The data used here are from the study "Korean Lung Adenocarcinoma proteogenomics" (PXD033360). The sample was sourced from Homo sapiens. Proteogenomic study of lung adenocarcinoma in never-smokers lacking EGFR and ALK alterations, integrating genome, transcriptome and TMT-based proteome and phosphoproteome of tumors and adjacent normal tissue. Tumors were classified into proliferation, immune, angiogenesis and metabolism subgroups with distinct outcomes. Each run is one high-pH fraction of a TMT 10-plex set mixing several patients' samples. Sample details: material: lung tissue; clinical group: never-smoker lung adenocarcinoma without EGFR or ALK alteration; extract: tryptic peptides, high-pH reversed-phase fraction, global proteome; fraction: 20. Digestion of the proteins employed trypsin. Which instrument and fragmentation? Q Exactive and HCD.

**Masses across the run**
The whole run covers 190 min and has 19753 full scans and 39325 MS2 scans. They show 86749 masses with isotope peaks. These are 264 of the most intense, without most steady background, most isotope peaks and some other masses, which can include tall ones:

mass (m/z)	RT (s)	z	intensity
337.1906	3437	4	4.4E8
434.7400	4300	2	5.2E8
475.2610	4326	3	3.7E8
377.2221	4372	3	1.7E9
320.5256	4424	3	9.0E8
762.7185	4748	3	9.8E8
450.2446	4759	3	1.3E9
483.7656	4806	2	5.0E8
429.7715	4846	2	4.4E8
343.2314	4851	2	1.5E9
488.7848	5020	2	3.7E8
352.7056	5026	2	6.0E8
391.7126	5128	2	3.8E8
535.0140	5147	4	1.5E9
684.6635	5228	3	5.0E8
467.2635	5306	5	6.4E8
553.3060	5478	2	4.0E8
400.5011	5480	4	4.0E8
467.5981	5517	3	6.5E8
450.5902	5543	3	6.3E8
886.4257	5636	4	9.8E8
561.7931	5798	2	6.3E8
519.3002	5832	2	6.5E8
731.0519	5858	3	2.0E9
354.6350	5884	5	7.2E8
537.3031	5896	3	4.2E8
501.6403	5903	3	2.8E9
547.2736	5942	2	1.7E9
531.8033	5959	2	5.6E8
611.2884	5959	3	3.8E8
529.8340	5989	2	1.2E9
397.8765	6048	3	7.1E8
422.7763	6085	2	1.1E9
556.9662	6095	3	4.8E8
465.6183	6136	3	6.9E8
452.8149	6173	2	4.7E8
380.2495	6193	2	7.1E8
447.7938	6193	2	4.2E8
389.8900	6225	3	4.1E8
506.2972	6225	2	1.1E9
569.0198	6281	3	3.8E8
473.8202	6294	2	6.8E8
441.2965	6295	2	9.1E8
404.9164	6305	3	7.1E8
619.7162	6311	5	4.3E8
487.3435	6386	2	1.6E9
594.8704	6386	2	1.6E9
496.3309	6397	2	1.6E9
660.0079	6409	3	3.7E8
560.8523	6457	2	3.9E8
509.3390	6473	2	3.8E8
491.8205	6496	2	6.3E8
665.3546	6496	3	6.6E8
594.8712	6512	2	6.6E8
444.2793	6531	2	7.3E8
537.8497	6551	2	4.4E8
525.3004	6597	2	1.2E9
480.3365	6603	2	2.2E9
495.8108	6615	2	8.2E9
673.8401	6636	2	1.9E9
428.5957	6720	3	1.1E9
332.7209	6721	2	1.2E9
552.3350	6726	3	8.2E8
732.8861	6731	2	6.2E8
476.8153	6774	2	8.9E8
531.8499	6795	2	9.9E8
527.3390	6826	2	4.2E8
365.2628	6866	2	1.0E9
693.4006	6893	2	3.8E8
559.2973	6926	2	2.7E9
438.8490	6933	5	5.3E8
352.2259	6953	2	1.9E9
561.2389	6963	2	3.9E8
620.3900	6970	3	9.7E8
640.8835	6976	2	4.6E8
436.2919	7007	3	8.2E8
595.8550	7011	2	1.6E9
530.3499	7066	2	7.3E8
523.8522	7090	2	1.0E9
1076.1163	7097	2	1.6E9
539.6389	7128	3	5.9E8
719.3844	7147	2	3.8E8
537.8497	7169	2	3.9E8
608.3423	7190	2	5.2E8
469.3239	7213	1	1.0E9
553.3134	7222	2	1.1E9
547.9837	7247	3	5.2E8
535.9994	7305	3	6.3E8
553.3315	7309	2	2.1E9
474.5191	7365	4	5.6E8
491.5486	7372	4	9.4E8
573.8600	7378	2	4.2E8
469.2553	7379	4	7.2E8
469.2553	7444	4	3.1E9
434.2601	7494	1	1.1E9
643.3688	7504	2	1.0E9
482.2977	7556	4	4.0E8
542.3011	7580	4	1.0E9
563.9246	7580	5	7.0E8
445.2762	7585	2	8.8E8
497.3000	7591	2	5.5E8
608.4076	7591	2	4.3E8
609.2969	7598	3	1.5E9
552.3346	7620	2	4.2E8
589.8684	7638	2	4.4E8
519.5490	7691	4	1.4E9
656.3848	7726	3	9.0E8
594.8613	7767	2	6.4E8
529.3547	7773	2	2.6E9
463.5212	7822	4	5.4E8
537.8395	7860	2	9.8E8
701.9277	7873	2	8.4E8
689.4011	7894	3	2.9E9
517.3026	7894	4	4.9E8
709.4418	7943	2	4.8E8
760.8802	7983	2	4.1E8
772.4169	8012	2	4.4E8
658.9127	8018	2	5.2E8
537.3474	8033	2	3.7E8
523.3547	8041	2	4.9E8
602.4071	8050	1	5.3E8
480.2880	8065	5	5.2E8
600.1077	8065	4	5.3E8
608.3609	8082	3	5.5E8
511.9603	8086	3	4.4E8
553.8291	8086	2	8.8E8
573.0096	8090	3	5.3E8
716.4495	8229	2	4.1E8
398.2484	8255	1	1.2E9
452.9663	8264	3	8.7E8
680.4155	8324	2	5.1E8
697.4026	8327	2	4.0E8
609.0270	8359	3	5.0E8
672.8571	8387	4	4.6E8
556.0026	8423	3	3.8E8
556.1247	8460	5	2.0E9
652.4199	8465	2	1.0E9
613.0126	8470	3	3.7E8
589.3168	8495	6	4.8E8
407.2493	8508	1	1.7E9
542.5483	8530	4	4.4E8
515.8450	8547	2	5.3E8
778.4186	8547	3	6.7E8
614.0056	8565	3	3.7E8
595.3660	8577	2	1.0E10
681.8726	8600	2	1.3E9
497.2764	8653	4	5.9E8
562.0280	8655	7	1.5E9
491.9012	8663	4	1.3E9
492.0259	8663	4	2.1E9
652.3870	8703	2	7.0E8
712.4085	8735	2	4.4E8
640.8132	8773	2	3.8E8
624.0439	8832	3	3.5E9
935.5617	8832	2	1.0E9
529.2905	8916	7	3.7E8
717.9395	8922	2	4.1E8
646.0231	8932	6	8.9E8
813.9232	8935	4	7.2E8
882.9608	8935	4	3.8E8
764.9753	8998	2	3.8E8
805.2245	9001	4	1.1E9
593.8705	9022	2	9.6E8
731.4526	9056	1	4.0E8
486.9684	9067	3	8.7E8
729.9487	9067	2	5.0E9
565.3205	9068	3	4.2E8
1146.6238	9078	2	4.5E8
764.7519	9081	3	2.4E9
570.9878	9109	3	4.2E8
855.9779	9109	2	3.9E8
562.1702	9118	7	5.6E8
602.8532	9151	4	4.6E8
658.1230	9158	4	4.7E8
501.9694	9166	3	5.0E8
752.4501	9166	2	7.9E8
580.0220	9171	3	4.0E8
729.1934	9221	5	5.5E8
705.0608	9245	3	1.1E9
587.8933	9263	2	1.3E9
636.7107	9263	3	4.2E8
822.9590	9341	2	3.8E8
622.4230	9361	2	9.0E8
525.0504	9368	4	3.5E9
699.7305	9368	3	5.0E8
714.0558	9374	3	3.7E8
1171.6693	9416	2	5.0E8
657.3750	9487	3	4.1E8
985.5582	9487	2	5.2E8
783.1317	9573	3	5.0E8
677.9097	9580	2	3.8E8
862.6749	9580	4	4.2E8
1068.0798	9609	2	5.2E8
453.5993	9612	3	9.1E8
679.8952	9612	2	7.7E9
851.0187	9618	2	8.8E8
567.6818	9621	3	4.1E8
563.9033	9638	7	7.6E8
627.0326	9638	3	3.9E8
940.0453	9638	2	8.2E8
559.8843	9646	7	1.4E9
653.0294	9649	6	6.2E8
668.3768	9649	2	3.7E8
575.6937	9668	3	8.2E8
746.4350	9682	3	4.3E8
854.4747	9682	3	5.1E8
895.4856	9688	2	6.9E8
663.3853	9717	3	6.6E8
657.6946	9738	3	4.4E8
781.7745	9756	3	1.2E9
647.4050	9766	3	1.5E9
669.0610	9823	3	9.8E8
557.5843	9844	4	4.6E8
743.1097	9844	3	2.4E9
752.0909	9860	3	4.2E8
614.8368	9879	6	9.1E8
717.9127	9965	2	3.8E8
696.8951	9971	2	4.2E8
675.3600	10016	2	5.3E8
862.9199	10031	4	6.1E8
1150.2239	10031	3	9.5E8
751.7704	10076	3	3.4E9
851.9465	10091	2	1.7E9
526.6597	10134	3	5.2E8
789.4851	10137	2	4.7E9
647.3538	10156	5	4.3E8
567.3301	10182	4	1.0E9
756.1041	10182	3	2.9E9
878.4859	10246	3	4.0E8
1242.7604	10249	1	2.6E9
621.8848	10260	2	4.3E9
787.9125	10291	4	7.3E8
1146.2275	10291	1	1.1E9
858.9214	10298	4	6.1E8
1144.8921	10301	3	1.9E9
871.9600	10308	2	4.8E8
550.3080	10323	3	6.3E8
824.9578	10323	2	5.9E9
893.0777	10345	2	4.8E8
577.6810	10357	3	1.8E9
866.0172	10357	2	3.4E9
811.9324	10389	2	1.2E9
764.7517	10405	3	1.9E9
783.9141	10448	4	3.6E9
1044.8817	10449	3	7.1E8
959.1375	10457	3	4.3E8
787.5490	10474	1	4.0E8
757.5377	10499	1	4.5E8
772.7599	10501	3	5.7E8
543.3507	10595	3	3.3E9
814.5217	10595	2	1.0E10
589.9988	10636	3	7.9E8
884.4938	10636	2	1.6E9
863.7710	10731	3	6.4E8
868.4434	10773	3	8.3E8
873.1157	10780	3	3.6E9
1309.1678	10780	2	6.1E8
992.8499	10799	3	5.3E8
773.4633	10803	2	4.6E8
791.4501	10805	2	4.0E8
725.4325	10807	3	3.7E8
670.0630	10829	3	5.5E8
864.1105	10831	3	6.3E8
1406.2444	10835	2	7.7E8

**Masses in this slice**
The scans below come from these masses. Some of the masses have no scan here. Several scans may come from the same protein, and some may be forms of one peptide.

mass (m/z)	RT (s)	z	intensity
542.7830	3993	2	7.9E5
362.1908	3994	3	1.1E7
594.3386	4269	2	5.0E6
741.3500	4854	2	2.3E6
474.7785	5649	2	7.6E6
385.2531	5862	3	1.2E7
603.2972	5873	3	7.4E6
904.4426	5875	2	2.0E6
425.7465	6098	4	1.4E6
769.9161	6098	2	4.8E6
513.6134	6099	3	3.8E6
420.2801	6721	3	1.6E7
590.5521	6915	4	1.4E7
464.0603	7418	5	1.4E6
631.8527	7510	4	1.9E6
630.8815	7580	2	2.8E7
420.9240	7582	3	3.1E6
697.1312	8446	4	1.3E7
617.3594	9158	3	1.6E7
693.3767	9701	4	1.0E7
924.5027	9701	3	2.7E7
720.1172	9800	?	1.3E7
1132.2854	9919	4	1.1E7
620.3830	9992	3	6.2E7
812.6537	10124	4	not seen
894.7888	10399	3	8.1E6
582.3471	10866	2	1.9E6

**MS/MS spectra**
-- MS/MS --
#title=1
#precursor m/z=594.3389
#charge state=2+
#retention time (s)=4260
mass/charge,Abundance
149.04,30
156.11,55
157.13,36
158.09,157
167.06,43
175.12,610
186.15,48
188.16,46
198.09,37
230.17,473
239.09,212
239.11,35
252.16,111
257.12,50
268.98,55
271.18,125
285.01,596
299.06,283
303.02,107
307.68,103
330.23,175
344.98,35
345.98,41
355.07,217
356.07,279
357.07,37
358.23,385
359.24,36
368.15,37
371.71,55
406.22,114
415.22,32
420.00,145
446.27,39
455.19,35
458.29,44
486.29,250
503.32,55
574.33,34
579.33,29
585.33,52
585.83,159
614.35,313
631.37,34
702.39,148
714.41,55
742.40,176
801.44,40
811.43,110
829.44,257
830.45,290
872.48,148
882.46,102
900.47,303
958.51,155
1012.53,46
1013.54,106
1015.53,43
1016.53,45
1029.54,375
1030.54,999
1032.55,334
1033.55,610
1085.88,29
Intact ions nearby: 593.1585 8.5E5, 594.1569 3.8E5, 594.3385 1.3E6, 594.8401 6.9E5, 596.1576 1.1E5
Interpreted peaks:
- y1, 175.12
- y3, 359.24
- y4, 446.27
- y5, 574.33
- y6, 702.39
- y7, 830.45
- b1, 358.23
- b2, 486.29
- b3, 614.35
- b4, 742.40
- b5, 829.44
- b6, 900.47
- y1-NH3, 158.09
- y2-NH3, 271.18
- b5-H2O, 811.43
- b6-H2O, 882.46
- a1, 330.23
- a2, 458.29
- a4, 714.41
- a5, 801.44
- a6, 872.48
- precursor-H2O++, 585.33
- precursor-NH3++, 585.83
- whole tag, 230.17
Leading candidate: [TMT6plex]-QQQQSALR
Chance of being right: 99%
From: Myosin-14 (MYH14, Q7Z406)

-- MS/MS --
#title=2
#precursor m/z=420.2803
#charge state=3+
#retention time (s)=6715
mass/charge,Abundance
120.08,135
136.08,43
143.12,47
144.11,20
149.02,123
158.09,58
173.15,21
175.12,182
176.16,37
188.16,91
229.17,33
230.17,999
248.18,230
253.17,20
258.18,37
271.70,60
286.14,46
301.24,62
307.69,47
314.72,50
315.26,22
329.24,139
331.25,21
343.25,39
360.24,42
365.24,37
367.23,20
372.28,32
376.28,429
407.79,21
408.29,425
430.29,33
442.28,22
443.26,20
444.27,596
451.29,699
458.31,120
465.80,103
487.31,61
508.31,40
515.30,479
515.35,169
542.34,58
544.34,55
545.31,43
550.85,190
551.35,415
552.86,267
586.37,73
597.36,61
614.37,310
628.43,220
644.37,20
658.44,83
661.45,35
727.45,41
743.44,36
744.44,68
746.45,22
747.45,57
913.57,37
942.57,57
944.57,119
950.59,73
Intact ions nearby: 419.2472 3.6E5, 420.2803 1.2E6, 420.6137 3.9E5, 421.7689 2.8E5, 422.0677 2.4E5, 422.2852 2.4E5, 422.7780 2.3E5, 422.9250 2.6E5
Interpreted peaks:
- y1, 376.28
- y5++, 408.29
- y6++, 465.80
- b1, 329.24
- b2, 444.27
- b3, 515.30
- b4, 614.37
- b5, 727.45
- b6++, 442.28
- y2-NH3, 515.35
- y2-NH3++, 258.18
- y3-NH3, 628.43
- y3-NH3++, 314.72
- y6-NH3, 913.57
- a1, 301.24
- a3, 487.31
- a4, 586.37
- DAV internal, 286.14
- whole tag, 230.17
Leading candidate: [TMT6plex]-VDAVIRK[TMT6plex]
Chance of being right: 99%
From: Stalled ribosome sensor GCN1 (GCN1, Q92616)

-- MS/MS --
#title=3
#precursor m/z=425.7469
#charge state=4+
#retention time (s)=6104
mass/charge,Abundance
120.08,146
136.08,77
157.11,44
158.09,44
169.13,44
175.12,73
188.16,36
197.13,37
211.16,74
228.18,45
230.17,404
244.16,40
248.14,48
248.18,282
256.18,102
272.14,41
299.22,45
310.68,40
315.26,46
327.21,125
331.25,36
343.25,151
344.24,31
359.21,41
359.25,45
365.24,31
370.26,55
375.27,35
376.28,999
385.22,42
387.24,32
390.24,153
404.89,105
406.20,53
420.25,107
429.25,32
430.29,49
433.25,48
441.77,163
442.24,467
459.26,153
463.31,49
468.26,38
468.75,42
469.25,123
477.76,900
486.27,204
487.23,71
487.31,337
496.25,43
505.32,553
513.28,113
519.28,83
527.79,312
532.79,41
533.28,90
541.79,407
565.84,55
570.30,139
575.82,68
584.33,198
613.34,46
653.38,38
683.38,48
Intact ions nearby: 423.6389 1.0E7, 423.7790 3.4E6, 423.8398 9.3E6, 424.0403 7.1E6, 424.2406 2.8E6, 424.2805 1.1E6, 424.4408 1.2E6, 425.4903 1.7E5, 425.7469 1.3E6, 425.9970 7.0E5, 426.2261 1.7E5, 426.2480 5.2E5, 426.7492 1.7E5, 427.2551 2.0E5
Interpreted peaks:
- y1, 376.28
- y2, 505.32
- y7++, 565.84
- b2, 256.18
- b3, 327.21
- b4, 442.24
- b5, 570.30
- b6, 683.38
- b7++, 420.25
- b8++, 477.76
- b9++, 541.79
- y1-NH3, 359.25
- y2-H2O, 487.31
- y2-H2O++, 244.16
- b2-NH3++, 120.08
- b8-H2O++, 468.75
- b8-NH3++, 469.25
- b9-H2O++, 532.79
- b9-NH3++, 533.28
- a2, 228.18
- a3, 299.22
- RD internal, 272.14
- LRD internal, 385.22
- DQLR internal, 513.28
- whole tag, 230.17
Leading candidate: RVADQLRDQLEK[TMT6plex]
Chance of being right: 99%
From: Myosin-14 (MYH14, Q7Z406)

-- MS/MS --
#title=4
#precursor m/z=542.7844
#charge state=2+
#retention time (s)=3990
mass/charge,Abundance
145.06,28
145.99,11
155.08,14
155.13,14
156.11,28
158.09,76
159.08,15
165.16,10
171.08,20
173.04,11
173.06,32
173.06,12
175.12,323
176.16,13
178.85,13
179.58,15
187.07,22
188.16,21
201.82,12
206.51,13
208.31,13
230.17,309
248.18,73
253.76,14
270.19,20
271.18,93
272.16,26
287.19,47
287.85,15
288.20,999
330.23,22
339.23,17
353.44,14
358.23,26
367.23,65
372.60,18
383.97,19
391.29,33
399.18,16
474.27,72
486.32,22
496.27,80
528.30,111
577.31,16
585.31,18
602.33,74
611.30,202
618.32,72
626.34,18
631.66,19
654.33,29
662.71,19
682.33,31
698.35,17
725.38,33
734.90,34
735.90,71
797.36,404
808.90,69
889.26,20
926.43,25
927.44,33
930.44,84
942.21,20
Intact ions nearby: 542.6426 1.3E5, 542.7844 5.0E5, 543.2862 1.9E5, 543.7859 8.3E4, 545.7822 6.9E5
Interpreted peaks:
- y1, 175.12
- y2, 288.20
- y4, 474.27
- b1, 367.23
- b2, 496.27
- b3, 611.30
- b4, 682.33
- b5, 797.36
- b5++, 399.18
- y1-NH3, 158.09
- y2-H2O, 270.19
- y2-NH3, 271.18
- a1, 339.23
- DA-CO internal, 159.08
- DA internal, 187.07
- whole tag, 230.17
Leading candidate: [TMT6plex]-HEDADIR
Chance of being right: 98%
From: Beta-glucuronidase (GUSB, P08236)

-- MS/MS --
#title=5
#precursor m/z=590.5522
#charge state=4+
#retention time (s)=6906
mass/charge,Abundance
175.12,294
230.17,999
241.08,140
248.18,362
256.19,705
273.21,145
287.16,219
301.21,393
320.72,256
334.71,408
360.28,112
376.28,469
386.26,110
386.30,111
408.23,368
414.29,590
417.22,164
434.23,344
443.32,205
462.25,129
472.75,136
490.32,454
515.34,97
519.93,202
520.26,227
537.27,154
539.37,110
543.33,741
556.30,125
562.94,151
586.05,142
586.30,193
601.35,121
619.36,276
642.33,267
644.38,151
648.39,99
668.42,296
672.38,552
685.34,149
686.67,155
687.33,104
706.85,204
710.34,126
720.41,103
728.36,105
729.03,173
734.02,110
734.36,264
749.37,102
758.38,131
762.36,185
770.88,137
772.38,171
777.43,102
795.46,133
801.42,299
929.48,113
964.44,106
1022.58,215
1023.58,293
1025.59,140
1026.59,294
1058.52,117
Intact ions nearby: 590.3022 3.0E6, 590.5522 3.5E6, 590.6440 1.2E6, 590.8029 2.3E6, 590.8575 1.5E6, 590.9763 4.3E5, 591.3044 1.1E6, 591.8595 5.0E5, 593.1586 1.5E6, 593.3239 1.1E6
Interpreted peaks:
- y1, 175.12
- y3, 417.22
- y4++, 287.16
- y6++, 408.23
- y7++, 472.75
- y8++, 537.27
- y10+++, 434.23
- y12+++, 519.93
- y13+++, 562.94
- y16+++, 686.67
- b1, 301.21
- b2, 414.29
- b3, 543.33
- b4, 672.38
- b5, 801.42
- b6, 929.48
- b7, 1058.52
- b11++, 772.38
- y4-NH3, 556.30
- y5-NH3, 685.34
- y10-NH3++, 642.33
- y11-NH3++, 706.85
- y12-NH3++, 770.88
- y15-NH3++, 964.44
- a1, 273.21
- a2, 386.30
- a3, 515.34
- a4, 644.38
- precursor-NH3++++, 586.05
- whole tag, 230.17
- y12+++ isotope, 520.26
- precursor-NH3++++ isotope, 586.30
Leading candidate: [TMT6plex]-ALEEEQEAREELERQNR as its M+1 isotope
Chance of being right: 99%
From: Myosin-14 (MYH14, Q7Z406)

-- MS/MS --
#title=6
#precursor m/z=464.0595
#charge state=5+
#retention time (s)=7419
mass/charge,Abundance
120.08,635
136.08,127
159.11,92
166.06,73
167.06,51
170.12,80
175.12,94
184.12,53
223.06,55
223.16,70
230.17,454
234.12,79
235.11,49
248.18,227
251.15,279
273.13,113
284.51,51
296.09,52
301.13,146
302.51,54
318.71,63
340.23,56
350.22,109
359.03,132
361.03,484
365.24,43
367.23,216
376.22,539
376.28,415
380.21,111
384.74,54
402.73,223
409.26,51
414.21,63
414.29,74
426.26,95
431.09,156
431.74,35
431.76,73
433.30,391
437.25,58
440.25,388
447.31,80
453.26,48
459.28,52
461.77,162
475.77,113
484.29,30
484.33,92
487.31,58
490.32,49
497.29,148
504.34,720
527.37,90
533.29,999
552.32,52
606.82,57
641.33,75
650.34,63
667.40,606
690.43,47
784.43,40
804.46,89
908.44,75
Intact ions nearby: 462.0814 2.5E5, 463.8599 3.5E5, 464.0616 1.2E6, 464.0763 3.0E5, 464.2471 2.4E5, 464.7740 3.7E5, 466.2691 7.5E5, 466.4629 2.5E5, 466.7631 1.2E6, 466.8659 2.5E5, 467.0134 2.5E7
Interpreted peaks:
- y1, 376.28
- y2, 433.30
- y3, 504.34
- y4, 667.40
- y5, 804.46
- y5++, 402.73
- y6++, 459.28
- y8++, 552.32
- b1, 367.23
- b1++, 184.12
- b3++, 318.71
- b4++, 376.22
- b4+++, 251.15
- b5++, 440.25
- b6++, 475.77
- b7++, 533.29
- b8++, 606.82
- b9++, 650.34
- y3-NH3, 487.31
- b5-NH3++, 431.74
- b9-H2O++, 641.33
- FS internal, 235.11
- HY-CO internal, 273.13
- HY internal, 301.13
- VLH internal, 350.22
- LHY internal, 414.21
- SVLH internal, 437.25
- F immonium, 120.08
- Y immonium, 136.08
- whole tag, 230.17
Leading candidate: [TMT6plex]-HLRDQADFSVLHYAGK[TMT6plex] as its M+1 isotope
Chance of being right: 99%
From: Myosin-14 (MYH14, Q7Z406)

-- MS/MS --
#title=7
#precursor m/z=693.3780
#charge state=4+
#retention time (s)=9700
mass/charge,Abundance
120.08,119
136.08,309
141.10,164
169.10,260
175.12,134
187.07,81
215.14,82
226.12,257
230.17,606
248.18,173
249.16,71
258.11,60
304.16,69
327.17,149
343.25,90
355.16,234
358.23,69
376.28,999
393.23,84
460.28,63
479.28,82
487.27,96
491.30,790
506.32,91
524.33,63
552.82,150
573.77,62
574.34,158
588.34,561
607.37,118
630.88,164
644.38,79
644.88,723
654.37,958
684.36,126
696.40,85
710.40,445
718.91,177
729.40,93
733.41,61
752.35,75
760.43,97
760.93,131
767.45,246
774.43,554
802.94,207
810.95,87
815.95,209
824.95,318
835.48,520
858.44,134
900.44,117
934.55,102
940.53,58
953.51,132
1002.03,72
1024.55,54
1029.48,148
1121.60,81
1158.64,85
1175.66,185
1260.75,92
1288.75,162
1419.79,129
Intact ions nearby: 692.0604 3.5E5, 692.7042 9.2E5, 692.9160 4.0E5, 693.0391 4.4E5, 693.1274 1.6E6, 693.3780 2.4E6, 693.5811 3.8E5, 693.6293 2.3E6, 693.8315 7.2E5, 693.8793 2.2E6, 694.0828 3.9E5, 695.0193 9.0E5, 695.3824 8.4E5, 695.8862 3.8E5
Interpreted peaks:
- y1, 376.28
- y2, 491.30
- y3, 654.37
- y4, 767.45
- y6, 953.51
- y7, 1024.55
- y8, 1121.60
- b1, 343.25
- b6++, 479.28
- b7++, 552.82
- b8, 1175.66
- b8++, 588.34
- b9, 1288.75
- b9++, 644.88
- b10, 1419.79
- b10++, 710.40
- b11++, 774.43
- b12++, 824.95
- b16++, 1002.03
- b6-NH3, 940.53
- b8-NH3, 1158.64
- b12-H2O++, 815.95
- a9, 1260.75
- PA-CO internal, 141.10
- PA internal, 169.10
- GE internal, 187.07
- PAG internal, 226.12
- AGE internal, 258.11
- QTP internal, 327.17
- PAGE internal, 355.16
- F immonium, 120.08
- Y immonium, 136.08
- whole tag, 230.17
Leading candidate: [TMT6plex]-LVTREEFAIMQTPAGELYDK[TMT6plex] as its M+1 isotope
Chance of being right: 99%
From: Stalled ribosome sensor GCN1 (GCN1, Q92616)

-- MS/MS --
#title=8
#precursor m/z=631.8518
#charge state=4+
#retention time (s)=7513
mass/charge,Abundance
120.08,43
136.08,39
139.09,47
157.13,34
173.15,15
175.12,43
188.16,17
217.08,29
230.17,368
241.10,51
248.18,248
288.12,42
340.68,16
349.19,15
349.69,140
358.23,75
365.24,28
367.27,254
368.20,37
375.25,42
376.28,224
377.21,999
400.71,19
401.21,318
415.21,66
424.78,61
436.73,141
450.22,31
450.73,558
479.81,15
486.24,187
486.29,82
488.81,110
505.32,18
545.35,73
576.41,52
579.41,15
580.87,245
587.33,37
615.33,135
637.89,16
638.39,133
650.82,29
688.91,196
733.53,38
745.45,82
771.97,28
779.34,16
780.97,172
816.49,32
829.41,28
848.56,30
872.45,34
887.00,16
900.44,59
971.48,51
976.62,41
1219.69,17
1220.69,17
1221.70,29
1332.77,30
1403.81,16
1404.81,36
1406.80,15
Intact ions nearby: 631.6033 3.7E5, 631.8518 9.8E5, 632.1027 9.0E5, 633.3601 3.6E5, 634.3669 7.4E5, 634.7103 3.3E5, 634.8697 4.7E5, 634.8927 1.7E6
Interpreted peaks:
- y1, 376.28
- y2, 733.53
- y2++, 367.27
- y3, 848.56
- y3++, 424.78
- y4, 976.62
- y4++, 488.81
- y5++, 545.35
- y6++, 580.87
- y7++, 638.39
- y8++, 688.91
- y9++, 745.45
- y10++, 780.97
- y11++, 816.49
- b1, 358.23
- b2, 486.29
- b3, 615.33
- y4-H2O++, 479.81
- y10-H2O++, 771.97
- b5-CH4SO, 829.41
- b6-CH4SO, 900.44
- b7-CH4SO, 971.48
- a3, 587.33
- TDA internal, 288.12
- whole tag, 230.17
Leading candidate: [TMT6plex]-QQEM[Oxidation]MAALTDAIQDK[TMT6plex]K[TMT6plex]
Chance of being right: 50%
Alternative assignments: [TMT6plex]-QQEMM[Oxidation]AALTDAIQDK[TMT6plex]K[TMT6plex] (40%)
From: Stalled ribosome sensor GCN1 (GCN1, Q92616)

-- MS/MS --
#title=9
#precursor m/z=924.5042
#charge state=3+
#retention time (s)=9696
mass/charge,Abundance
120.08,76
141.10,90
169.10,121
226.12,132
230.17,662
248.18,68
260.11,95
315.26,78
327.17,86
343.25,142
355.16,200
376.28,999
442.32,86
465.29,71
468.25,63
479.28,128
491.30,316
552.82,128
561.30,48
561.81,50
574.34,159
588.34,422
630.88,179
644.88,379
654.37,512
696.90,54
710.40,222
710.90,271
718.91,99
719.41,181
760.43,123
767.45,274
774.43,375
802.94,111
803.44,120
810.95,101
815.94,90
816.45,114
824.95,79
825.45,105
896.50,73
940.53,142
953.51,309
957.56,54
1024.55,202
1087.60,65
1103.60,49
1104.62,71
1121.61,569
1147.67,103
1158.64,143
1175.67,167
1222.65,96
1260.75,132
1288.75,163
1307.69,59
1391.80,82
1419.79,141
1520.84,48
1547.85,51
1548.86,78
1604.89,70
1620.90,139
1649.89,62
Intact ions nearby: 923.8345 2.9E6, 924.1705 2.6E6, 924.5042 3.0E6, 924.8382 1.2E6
Interpreted peaks:
- y1, 376.28
- y2, 491.30
- y3, 654.37
- y4, 767.45
- y5, 896.50
- y6, 953.51
- y7, 1024.55
- y8, 1121.61
- y8++, 561.30
- y9, 1222.65
- b1, 343.25
- b2, 442.32
- b6, 957.56
- b6++, 479.28
- b7, 1104.62
- b7++, 552.82
- b8, 1175.67
- b8++, 588.34
- b9, 1288.75
- b9++, 644.88
- b10, 1419.79
- b10++, 710.40
- b11, 1547.85
- b11++, 774.43
- b12++, 824.95
- y8-H2O, 1103.60
- b6-NH3, 940.53
- b7-NH3, 1087.60
- b8-NH3, 1158.64
- b12-H2O++, 815.94
- a1, 315.26
- a8, 1147.67
- a9, 1260.75
- a10, 1391.80
- PA-CO internal, 141.10
- PA internal, 169.10
- PAG internal, 226.12
- MQ internal, 260.11
- QTP internal, 327.17
- PAGE internal, 355.16
- PAGEL internal, 468.25
- F immonium, 120.08
- whole tag, 230.17
- y8++ isotope, 561.81
- b10++ isotope, 710.90
- b12-H2O++ isotope, 816.45
- b12++ isotope, 825.45
- b11 isotope, 1548.86
Leading candidate: [TMT6plex]-LVTREEFAIMQTPAGELYDK[TMT6plex] as its M+2 isotope
Chance of being right: 99%
From: Stalled ribosome sensor GCN1 (GCN1, Q92616)

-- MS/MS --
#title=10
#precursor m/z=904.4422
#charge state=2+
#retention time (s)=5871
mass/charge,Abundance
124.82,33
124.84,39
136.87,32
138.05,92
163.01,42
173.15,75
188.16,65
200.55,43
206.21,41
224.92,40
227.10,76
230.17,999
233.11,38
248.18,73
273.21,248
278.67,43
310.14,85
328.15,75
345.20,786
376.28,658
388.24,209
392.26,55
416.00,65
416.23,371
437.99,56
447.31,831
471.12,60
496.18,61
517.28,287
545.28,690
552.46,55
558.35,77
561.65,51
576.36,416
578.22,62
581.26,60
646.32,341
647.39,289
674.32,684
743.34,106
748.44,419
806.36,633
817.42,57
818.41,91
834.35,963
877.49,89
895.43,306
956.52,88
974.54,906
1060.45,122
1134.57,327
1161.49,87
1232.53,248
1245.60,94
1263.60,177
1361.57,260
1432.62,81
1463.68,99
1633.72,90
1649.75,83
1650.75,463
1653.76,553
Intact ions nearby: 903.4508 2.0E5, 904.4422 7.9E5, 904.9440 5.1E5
Interpreted peaks:
- y1, 376.28
- y2, 447.31
- y3, 576.36
- y4, 647.39
- y5, 748.44
- y6, 877.49
- y7, 974.54
- y8, 1134.57
- y11, 1463.68
- b1, 345.20
- b2, 416.23
- b3, 545.28
- b4, 674.32
- b5, 834.35
- b7, 1060.45
- b8, 1161.49
- b9, 1232.53
- b10, 1361.57
- b11, 1432.62
- y3-H2O, 558.35
- y7-H2O, 956.52
- y9-H2O, 1245.60
- a2, 388.24
- a3, 517.28
- a4, 646.32
- a5, 806.36
- precursor-H2O++, 895.43
- PE internal, 227.10
- PET-H2O internal, 310.14
- PET internal, 328.15
- whole tag, 230.17
Leading candidate: [TMT6plex]-DAEEC[Carbamidomethyl]PETAEAK[TMT6plex]
Chance of being right: 99%
From: Serine/threonine-protein phosphatase 6 regulatory subunit 3 (PPP6R3, Q5H9R7)

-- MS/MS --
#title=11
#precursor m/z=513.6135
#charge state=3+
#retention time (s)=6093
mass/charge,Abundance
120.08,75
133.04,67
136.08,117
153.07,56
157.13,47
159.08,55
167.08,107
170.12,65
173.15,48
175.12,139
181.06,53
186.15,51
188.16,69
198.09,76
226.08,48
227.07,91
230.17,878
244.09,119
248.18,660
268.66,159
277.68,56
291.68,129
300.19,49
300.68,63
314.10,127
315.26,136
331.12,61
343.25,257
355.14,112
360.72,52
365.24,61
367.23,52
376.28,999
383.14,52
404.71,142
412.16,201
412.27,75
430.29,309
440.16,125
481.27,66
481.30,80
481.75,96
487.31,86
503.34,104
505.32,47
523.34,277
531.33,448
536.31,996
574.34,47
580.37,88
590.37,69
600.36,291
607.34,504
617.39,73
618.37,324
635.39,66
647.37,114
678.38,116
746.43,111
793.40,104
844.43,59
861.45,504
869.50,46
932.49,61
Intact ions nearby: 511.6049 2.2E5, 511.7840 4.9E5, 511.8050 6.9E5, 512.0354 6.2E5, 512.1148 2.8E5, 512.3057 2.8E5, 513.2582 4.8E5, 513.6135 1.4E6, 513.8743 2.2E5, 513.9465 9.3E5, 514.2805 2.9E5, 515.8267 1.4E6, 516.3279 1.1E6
Interpreted peaks:
- y1, 376.28
- y2, 536.31
- y2++, 268.66
- y3, 607.34
- y4, 678.38
- y5, 793.40
- b1, 343.25
- b2, 430.29
- b3, 531.33
- b4, 618.37
- b5, 746.43
- b6, 861.45
- b7, 932.49
- b2-H2O, 412.27
- b4-H2O, 600.36
- b6-NH3, 844.43
- a1, 315.26
- a3, 503.34
- a4, 590.37
- QD internal, 244.09
- SQD internal, 331.12
- C(cam) immonium, 133.04
- whole tag, 230.17
Leading candidate: [TMT6plex]-LSTSQDAAC[Carbamidomethyl]K[TMT6plex]
Chance of being right: 99%
From: Serine/threonine-protein phosphatase 6 regulatory subunit 3 (PPP6R3, Q5H9R7)

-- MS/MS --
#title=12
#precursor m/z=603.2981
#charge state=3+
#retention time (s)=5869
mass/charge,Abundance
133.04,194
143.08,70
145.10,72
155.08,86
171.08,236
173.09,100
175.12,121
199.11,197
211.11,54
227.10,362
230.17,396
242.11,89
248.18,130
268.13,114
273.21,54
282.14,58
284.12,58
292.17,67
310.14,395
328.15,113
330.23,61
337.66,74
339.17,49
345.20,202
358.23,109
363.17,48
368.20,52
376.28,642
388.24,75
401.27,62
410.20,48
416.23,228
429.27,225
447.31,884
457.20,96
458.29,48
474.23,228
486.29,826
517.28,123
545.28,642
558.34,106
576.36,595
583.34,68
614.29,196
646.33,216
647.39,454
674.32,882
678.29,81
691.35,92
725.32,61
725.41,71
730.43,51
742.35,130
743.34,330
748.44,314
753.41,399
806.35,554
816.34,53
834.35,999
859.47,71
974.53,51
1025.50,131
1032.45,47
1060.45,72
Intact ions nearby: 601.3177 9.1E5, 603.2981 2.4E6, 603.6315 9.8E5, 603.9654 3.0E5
The same neutral mass as scan 10, at another charge and at about the same time. Recurring here: scan 10's b5, b7, y1, y2, y3, y4, y5 and y7.
Interpreted peaks:
- y1, 376.28
- y2, 447.31
- y3, 576.36
- y4, 647.39
- y5, 748.44
- y7, 974.53
- b1, 345.20
- b2, 416.23
- b3, 545.28
- b4, 674.32
- b5, 834.35
- b7, 1060.45
- y3-H2O, 558.34
- y5-H2O, 730.43
- y6-H2O, 859.47
- b5-H2O, 816.34
- a2, 388.24
- a3, 517.28
- a4, 646.33
- a5, 806.35
- a7, 1032.45
- TA-CO internal, 145.10
- TA-H2O internal, 155.08
- TA internal, 173.09
- PE-CO internal, 199.11
- PE internal, 227.10
- PET-H2O internal, 310.14
- PET internal, 328.15
- C(cam) immonium, 133.04
- whole tag, 230.17
Leading candidate: [TMT6plex]-DAEEC[Carbamidomethyl]PETAEAK[TMT6plex]
Chance of being right: 99%
From: Serine/threonine-protein phosphatase 6 regulatory subunit 3 (PPP6R3, Q5H9R7)

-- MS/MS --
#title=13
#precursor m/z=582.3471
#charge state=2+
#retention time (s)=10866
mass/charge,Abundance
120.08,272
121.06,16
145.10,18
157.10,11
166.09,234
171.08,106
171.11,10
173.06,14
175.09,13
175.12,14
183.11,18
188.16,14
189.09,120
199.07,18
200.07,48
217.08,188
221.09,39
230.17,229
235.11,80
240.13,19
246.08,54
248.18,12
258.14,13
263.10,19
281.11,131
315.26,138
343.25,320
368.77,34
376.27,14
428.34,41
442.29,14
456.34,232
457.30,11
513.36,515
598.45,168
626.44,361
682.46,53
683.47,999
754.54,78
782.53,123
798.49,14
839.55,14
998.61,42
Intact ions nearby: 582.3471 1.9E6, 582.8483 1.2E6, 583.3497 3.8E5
Interpreted peaks:
- y1, 166.09
- y2, 281.11
- b1, 343.25
- b2, 456.34
- b3, 513.36
- b4, 626.44
- b5, 683.47
- b6, 782.53
- b8, 998.61
- y2-H2O, 263.10
- a1, 315.26
- a2, 428.34
- a4, 598.45
- a6, 754.54
- GV internal, 157.10
- LG internal, 171.11
- TD-CO internal, 189.09
- TD-H2O internal, 199.07
- TD internal, 217.08
- GVT-H2O internal, 240.13
- GVT internal, 258.14
- F immonium, 120.08
- whole tag, 230.17
Leading candidate: [TMT6plex]-LLGLGVTDF
Chance of being right: 99%
From: Myosin-14 (MYH14, Q7Z406)

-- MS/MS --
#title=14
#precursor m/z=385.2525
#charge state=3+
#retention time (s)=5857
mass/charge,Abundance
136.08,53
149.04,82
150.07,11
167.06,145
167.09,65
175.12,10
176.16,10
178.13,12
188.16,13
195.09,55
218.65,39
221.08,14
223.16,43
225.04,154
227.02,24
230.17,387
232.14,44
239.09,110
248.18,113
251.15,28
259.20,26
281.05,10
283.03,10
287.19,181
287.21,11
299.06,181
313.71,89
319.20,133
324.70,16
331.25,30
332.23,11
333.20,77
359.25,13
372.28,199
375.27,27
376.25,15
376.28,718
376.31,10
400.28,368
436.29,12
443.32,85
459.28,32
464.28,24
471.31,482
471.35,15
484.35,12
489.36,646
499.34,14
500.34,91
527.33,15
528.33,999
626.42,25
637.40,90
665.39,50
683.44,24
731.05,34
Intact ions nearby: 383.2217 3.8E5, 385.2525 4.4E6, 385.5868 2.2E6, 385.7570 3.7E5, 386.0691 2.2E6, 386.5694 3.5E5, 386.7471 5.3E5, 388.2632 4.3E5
Interpreted peaks:
- y1, 376.28
- y2, 489.36
- y3, 626.42
- y3++, 313.71
- y4, 683.44
- b1, 287.19
- b2, 400.28
- b3, 471.31
- b4, 528.33
- b5, 665.39
- b5++, 333.20
- y1-NH3, 359.25
- y2-H2O, 471.35
- a1, 259.20
- a2, 372.28
- a3, 443.32
- a4, 500.34
- a5, 637.40
- GH-CO internal, 167.09
- GH internal, 195.09
- HL-CO internal, 223.16
- HL internal, 251.15
- whole tag, 230.17
Leading candidate: [TMT6plex]-GLAGHLK[TMT6plex]
Chance of being right: 99%
From: Stalled ribosome sensor GCN1 (GCN1, Q92616)

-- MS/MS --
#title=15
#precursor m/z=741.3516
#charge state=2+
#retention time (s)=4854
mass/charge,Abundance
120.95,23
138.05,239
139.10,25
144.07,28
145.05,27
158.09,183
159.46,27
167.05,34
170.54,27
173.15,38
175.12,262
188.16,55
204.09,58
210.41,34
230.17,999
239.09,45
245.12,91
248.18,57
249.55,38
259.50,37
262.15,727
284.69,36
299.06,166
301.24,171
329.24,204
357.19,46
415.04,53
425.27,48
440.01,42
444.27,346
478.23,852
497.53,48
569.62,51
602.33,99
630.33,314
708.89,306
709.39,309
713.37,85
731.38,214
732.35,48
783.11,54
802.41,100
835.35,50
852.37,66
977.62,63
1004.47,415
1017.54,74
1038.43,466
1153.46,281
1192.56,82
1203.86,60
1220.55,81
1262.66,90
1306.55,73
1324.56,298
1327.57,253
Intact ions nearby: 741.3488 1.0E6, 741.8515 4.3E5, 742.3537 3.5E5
Interpreted peaks:
- y1, 175.12
- y2, 262.15
- y4, 478.23
- y8, 852.37
- y10, 1038.43
- y11, 1153.46
- b1, 329.24
- b2, 444.27
- b4, 630.33
- b5, 731.38
- b6, 802.41
- b8, 1004.47
- b10, 1220.55
- y1-NH3, 158.09
- y2-NH3, 245.12
- y8-NH3, 835.35
- b5-H2O, 713.37
- a1, 301.24
- a4, 602.33
- a10, 1192.56
- precursor-H2O++, 732.35
- whole tag, 230.17
Leading candidate: [TMT6plex]-VDGETASDSESR
Chance of being right: 99%
From: Phosphatidate cytidylyltransferase 2 (CDS2, O95674)

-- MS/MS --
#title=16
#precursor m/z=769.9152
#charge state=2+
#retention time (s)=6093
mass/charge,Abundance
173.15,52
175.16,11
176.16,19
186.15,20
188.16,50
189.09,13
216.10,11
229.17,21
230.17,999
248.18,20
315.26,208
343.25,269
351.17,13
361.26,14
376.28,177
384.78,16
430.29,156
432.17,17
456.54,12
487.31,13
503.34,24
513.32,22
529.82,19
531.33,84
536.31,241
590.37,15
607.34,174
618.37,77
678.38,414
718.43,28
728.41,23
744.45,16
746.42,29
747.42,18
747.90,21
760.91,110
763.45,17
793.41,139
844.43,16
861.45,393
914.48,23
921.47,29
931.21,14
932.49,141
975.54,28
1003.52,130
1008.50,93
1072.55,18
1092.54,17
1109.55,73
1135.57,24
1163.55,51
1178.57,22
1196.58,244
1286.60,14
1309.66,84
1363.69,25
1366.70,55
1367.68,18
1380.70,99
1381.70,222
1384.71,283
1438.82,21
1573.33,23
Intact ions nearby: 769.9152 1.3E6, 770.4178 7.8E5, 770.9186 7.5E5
The same neutral mass as scan 11, in a different charge state and at about the same time. Shared peaks include that scan's b5, b6, b7, y1, y2, y3, y4 and y5.
Interpreted peaks:
- y1, 376.28
- y2, 536.31
- y3, 607.34
- y4, 678.38
- y5, 793.41
- y6, 921.47
- y7, 1008.50
- y8, 1109.55
- y9, 1196.58
- b1, 343.25
- b2, 430.29
- b3, 531.33
- b4, 618.37
- b5, 746.42
- b6, 861.45
- b7, 932.49
- b8, 1003.52
- b9, 1163.55
- y9-H2O, 1178.57
- b3-H2O, 513.32
- b5-H2O, 728.41
- b6-NH3, 844.43
- b7-H2O, 914.48
- a1, 315.26
- a3, 503.34
- a4, 590.37
- a5, 718.43
- a8, 975.54
- precursor-H2O++, 760.91
- ST internal, 189.09
- SQ internal, 216.10
- TSQD internal, 432.17
- whole tag, 230.17
Leading candidate: [TMT6plex]-LSTSQDAAC[Carbamidomethyl]K[TMT6plex]
Chance of being right: 99%
From: Serine/threonine-protein phosphatase 6 regulatory subunit 3 (PPP6R3, Q5H9R7)

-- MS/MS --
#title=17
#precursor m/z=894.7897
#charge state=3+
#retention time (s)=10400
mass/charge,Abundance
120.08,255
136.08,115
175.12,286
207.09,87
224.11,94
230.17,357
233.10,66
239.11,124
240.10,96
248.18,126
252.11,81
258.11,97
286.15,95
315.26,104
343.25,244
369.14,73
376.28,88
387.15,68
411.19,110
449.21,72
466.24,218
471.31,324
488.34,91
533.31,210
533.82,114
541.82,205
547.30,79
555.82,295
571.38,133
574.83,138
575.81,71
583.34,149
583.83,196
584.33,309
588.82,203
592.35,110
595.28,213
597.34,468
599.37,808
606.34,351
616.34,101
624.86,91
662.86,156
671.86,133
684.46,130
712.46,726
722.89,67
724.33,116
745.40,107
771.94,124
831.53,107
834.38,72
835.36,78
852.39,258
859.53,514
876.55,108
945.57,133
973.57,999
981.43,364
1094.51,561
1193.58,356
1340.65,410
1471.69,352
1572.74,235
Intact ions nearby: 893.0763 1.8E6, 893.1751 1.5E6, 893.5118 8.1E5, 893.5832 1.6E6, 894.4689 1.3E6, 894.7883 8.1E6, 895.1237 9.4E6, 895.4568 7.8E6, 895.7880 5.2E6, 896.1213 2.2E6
Interpreted peaks:
- y1, 175.12
- y3, 466.24
- y4, 595.28
- y5, 724.33
- y6, 852.39
- y7, 981.43
- y8, 1094.51
- y9, 1193.58
- y10, 1340.65
- y11, 1471.69
- y12, 1572.74
- b1, 343.25
- b2, 471.31
- b3, 599.37
- b4, 712.46
- b5, 859.53
- b6, 973.57
- b7++, 555.82
- b8++, 606.34
- b9++, 671.86
- b10++, 745.40
- y2-NH3, 286.15
- y3-NH3, 449.21
- y6-H2O, 834.38
- y6-NH3, 835.36
- b7-NH3++, 547.30
- b8-H2O++, 597.34
- b9-H2O++, 662.86
- a1, 315.26
- a3, 571.38
- a4, 684.46
- a5, 831.53
- a6, 945.57
- NH-CO internal, 224.11
- TM internal, 233.10
- HT internal, 239.11
- EQ-H2O internal, 240.10
- NH internal, 252.11
- EQ internal, 258.11
- EQE-H2O internal, 369.14
- EQE internal, 387.15
- F immonium, 120.08
- Y immonium, 136.08
- whole tag, 230.17
Leading candidate: [TMT6plex]-LQQLFNHTMFVLEQEEYQR
Chance of being right: 99%
From: Myosin-14 (MYH14, Q7Z406)

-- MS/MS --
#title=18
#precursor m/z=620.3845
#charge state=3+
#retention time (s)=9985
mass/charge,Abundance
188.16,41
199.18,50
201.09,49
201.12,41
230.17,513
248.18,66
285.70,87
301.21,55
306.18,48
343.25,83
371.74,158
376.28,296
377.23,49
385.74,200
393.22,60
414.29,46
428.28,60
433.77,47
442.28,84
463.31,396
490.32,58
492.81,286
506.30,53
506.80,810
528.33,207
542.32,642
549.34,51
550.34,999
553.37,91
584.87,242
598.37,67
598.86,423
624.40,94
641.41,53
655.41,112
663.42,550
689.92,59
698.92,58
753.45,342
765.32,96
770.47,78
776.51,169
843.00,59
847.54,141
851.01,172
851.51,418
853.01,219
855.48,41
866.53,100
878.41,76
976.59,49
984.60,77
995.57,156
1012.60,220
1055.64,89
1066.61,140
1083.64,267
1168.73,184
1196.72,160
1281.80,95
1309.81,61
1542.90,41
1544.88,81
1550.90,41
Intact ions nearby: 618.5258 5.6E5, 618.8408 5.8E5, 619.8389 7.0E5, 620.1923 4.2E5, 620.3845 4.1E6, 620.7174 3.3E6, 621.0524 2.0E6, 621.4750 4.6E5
Interpreted peaks:
- y1, 376.28
- y2, 463.31
- y3, 550.34
- y4, 663.42
- y5, 776.51
- y6, 847.54
- y7, 976.59
- b1, 301.21
- b2, 414.29
- b3++, 285.70
- b5, 770.47
- b5++, 385.74
- b6++, 442.28
- b7, 1012.60
- b7++, 506.80
- b8, 1083.64
- b8++, 542.32
- b9, 1196.72
- b9++, 598.86
- b10, 1309.81
- b10++, 655.41
- b11++, 698.92
- b3-NH3, 553.37
- b4-NH3, 624.40
- b5-NH3, 753.45
- b5-NH3++, 377.23
- b6-NH3, 866.53
- b6-NH3++, 433.77
- b7-NH3, 995.57
- b8-NH3, 1066.61
- b11-H2O++, 689.92
- a7, 984.60
- a8, 1055.64
- a9, 1168.73
- a10, 1281.80
- AE internal, 201.09
- LS internal, 201.12
- whole tag, 230.17
Leading candidate: [TMT6plex]-ALRAELEALLSSK[TMT6plex]
Chance of being right: 99%
From: Myosin-14 (MYH14, Q7Z406)

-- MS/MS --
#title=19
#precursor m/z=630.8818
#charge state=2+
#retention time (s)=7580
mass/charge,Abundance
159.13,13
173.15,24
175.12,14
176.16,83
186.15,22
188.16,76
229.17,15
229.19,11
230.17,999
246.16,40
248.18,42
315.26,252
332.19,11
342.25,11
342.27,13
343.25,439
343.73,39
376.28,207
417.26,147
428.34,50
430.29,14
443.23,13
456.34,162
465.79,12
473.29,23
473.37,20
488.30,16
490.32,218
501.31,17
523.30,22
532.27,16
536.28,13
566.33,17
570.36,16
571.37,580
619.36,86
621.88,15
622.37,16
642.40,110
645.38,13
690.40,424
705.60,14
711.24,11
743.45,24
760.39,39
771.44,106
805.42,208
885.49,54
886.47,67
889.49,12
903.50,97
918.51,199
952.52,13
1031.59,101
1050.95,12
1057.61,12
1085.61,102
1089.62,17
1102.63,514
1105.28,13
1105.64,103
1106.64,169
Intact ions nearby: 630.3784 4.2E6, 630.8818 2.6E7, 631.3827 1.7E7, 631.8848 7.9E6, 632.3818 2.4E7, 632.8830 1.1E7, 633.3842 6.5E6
Interpreted peaks:
- y1, 376.28
- y2, 490.32
- y3, 619.36
- y4, 690.40
- y5, 805.42
- y6, 918.51
- b1, 343.25
- b2, 456.34
- b3, 571.37
- b4, 642.40
- b5, 771.44
- b6, 885.49
- y2-NH3, 473.29
- a1, 315.26
- a2, 428.34
- a5, 743.45
- precursor-H2O++, 621.88
- precursor-NH3++, 622.37
- whole tag, 230.17
Leading candidate: [TMT6plex]-LLDAENK[TMT6plex]
Chance of being right: 99%
From: Beta-glucuronidase (GUSB, P08236)

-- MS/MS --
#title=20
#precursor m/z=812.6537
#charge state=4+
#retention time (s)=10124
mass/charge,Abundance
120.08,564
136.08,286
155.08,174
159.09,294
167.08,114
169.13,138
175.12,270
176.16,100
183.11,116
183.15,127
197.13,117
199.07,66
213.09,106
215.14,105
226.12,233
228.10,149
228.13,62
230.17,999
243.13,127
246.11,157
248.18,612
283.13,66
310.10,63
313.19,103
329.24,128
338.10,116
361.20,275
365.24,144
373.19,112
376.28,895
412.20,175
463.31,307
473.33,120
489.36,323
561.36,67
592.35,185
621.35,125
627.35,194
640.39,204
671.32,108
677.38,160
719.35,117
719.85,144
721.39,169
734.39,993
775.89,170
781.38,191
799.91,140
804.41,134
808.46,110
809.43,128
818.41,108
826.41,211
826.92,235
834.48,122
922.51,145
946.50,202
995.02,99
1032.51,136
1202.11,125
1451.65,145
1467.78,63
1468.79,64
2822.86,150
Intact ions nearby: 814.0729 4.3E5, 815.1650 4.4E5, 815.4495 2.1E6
Interpreted peaks:
- y1, 175.12
- y2, 361.20
- y6, 804.41
- y12, 1451.65
- b9++, 627.35
- b11, 1467.78
- b11++, 734.39
- b12++, 799.91
- b15++, 946.50
- F immonium, 120.08
- W immonium, 159.09
- whole tag, 230.17
- b11 isotope, 1468.79
Leading candidate: [TMT6plex]-RPLWESGPTVDMPVPSSFNDISQDWR as its M+2 isotope
Chance of being right: 90%
From: Beta-glucuronidase (GUSB, P08236)

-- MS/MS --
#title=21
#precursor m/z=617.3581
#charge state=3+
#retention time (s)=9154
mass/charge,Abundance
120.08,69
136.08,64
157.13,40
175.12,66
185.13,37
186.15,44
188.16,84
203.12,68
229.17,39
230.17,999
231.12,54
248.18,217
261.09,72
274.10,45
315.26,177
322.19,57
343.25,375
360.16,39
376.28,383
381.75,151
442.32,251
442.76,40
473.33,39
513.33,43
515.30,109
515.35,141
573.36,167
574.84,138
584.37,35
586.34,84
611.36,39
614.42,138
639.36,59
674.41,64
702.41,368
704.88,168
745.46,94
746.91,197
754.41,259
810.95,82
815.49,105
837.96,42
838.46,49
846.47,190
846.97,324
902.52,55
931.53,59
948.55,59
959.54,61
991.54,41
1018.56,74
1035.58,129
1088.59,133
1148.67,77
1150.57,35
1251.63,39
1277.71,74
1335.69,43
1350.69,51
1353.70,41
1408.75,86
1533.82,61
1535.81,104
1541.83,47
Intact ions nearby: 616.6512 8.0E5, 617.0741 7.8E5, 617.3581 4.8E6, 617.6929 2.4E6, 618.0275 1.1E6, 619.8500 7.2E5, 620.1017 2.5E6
Interpreted peaks:
- y1, 376.28
- y4++, 381.75
- y6, 948.55
- y7, 1035.58
- y8, 1148.67
- y8++, 574.84
- y9, 1277.71
- y9++, 639.36
- y10, 1408.75
- y10++, 704.88
- y11++, 754.41
- b1, 343.25
- b2, 442.32
- b3, 573.36
- b4, 702.41
- b5, 815.49
- b6, 902.52
- b7, 959.54
- b8, 1088.59
- y2-NH3, 515.35
- y3-NH3, 614.42
- y4-NH3, 745.46
- y6-NH3, 931.53
- y7-NH3, 1018.56
- a1, 315.26
- a4, 674.41
- precursor-H2O+++, 611.36
- VM-CO internal, 203.12
- VM internal, 231.12
- ME internal, 261.09
- SGE internal, 274.10
- VME internal, 360.16
- whole tag, 230.17
Leading candidate: [TMT6plex]-LVMELSGEMVRK[TMT6plex]
Chance of being right: 99%
From: NADH dehydrogenase [ubiquinone] iron-sulfur protein 2, mitochondrial (NDUFS2, O75306)

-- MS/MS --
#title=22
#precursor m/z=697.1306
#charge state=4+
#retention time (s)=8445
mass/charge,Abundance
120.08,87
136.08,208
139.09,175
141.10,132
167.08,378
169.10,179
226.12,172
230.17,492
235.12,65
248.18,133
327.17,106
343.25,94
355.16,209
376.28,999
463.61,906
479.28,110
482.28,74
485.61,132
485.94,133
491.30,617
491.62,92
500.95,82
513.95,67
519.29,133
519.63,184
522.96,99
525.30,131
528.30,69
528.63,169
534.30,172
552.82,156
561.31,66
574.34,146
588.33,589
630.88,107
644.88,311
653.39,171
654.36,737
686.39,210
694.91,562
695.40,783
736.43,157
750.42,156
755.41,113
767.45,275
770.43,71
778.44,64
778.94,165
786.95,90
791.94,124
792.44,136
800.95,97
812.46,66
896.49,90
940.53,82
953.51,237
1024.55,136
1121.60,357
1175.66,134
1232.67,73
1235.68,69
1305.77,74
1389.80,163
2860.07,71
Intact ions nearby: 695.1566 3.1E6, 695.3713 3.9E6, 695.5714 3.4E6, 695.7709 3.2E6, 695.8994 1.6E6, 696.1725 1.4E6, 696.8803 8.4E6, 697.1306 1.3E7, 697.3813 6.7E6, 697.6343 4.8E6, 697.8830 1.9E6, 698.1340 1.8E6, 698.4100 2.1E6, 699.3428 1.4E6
Interpreted peaks:
- y1, 376.28
- y2, 491.30
- y3, 654.36
- y4, 767.45
- y5, 896.49
- y6, 953.51
- y7, 1024.55
- y8, 1121.60
- y8++, 561.31
- b1, 343.25
- b6++, 479.28
- b7++, 552.82
- b8, 1175.66
- b8++, 588.33
- b9++, 644.88
- y4-NH3, 750.42
- b6-NH3, 940.53
- PA-CO internal, 141.10
- PA internal, 169.10
- PAG internal, 226.12
- QTP internal, 327.17
- PAGE internal, 355.16
- F immonium, 120.08
- Y immonium, 136.08
- whole tag, 230.17
Leading candidate: [TMT6plex]-LVTREEFAIM[Oxidation]QTPAGELYDK[TMT6plex]
Chance of being right: 90%
From: Stalled ribosome sensor GCN1 (GCN1, Q92616)

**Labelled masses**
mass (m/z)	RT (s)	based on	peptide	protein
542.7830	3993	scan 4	[TMT6plex]-HEDADIR	GUSB
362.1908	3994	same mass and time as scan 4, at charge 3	[TMT6plex]-HEDADIR	GUSB
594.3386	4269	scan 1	[TMT6plex]-QQQQSALR	MYH14
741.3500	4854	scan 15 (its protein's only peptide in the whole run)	[TMT6plex]-VDGETASDSESR	CDS2 (rests on one peptide)
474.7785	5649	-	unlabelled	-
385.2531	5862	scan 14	[TMT6plex]-GLAGHLK[TMT6plex]	GCN1
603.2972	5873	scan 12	[TMT6plex]-DAEEC[Carbamidomethyl]PETAEAK[TMT6plex]	PPP6R3
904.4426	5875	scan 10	[TMT6plex]-DAEEC[Carbamidomethyl]PETAEAK[TMT6plex]	PPP6R3
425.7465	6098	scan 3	RVADQLRDQLEK[TMT6plex]	MYH14
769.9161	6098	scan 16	[TMT6plex]-LSTSQDAAC[Carbamidomethyl]K[TMT6plex]	PPP6R3
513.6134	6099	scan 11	[TMT6plex]-LSTSQDAAC[Carbamidomethyl]K[TMT6plex]	PPP6R3
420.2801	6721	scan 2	[TMT6plex]-VDAVIRK[TMT6plex]	GCN1
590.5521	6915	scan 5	[TMT6plex]-ALEEEQEAREELERQNR as its M+1 isotope	MYH14
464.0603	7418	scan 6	[TMT6plex]-HLRDQADFSVLHYAGK[TMT6plex] as its M+1 isotope	MYH14
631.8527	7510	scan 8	[TMT6plex]-QQEM[Oxidation]MAALTDAIQDK[TMT6plex]K[TMT6plex] (site uncertain)	GCN1
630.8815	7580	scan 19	[TMT6plex]-LLDAENK[TMT6plex]	GUSB
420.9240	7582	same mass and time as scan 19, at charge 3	[TMT6plex]-LLDAENK[TMT6plex]	GUSB
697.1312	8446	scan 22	[TMT6plex]-LVTREEFAIM[Oxidation]QTPAGELYDK[TMT6plex]	GCN1
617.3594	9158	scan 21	[TMT6plex]-LVMELSGEMVRK[TMT6plex]	NDUFS2
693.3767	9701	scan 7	[TMT6plex]-LVTREEFAIMQTPAGELYDK[TMT6plex] as its M+1 isotope	GCN1
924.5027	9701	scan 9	[TMT6plex]-LVTREEFAIMQTPAGELYDK[TMT6plex] as its M+2 isotope	GCN1
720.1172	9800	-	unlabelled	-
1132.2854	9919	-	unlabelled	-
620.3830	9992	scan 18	[TMT6plex]-ALRAELEALLSSK[TMT6plex]	MYH14
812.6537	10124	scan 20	[TMT6plex]-RPLWESGPTVDMPVPSSFNDISQDWR as its M+2 isotope	GUSB
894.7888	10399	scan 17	[TMT6plex]-LQQLFNHTMFVLEQEEYQR	MYH14
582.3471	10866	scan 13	[TMT6plex]-LLGLGVTDF	MYH14

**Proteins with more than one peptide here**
- Scans 1, 3, 5, 6, 13, 17 and 18: 7 peptides of Myosin-14 (MYH14, Q7Z406). These scans cover residues 403-411, 502-520, 587-602, 827-834, 1508-1537 and 1880-1891 of its 1995 residues.
- Scans 2, 7, 8, 9, 14 and 22: 4 peptides of Stalled ribosome sensor GCN1 (GCN1, Q92616). These scans cover residues 302-308, 757-776, 1415-1430 and 2419-2425 of its 2671 residues.
- Scans 4, 19 and 20: 3 peptides of Beta-glucuronidase (GUSB, P08236). These scans cover residues 66-91, 262-268 and 351-357 of its 651 residues.
- Scans 10, 11, 12 and 16: 2 peptides of Serine/threonine-protein phosphatase 6 regulatory subunit 3 (PPP6R3, Q5H9R7). These scans cover residues 822-843 of its 873 residues.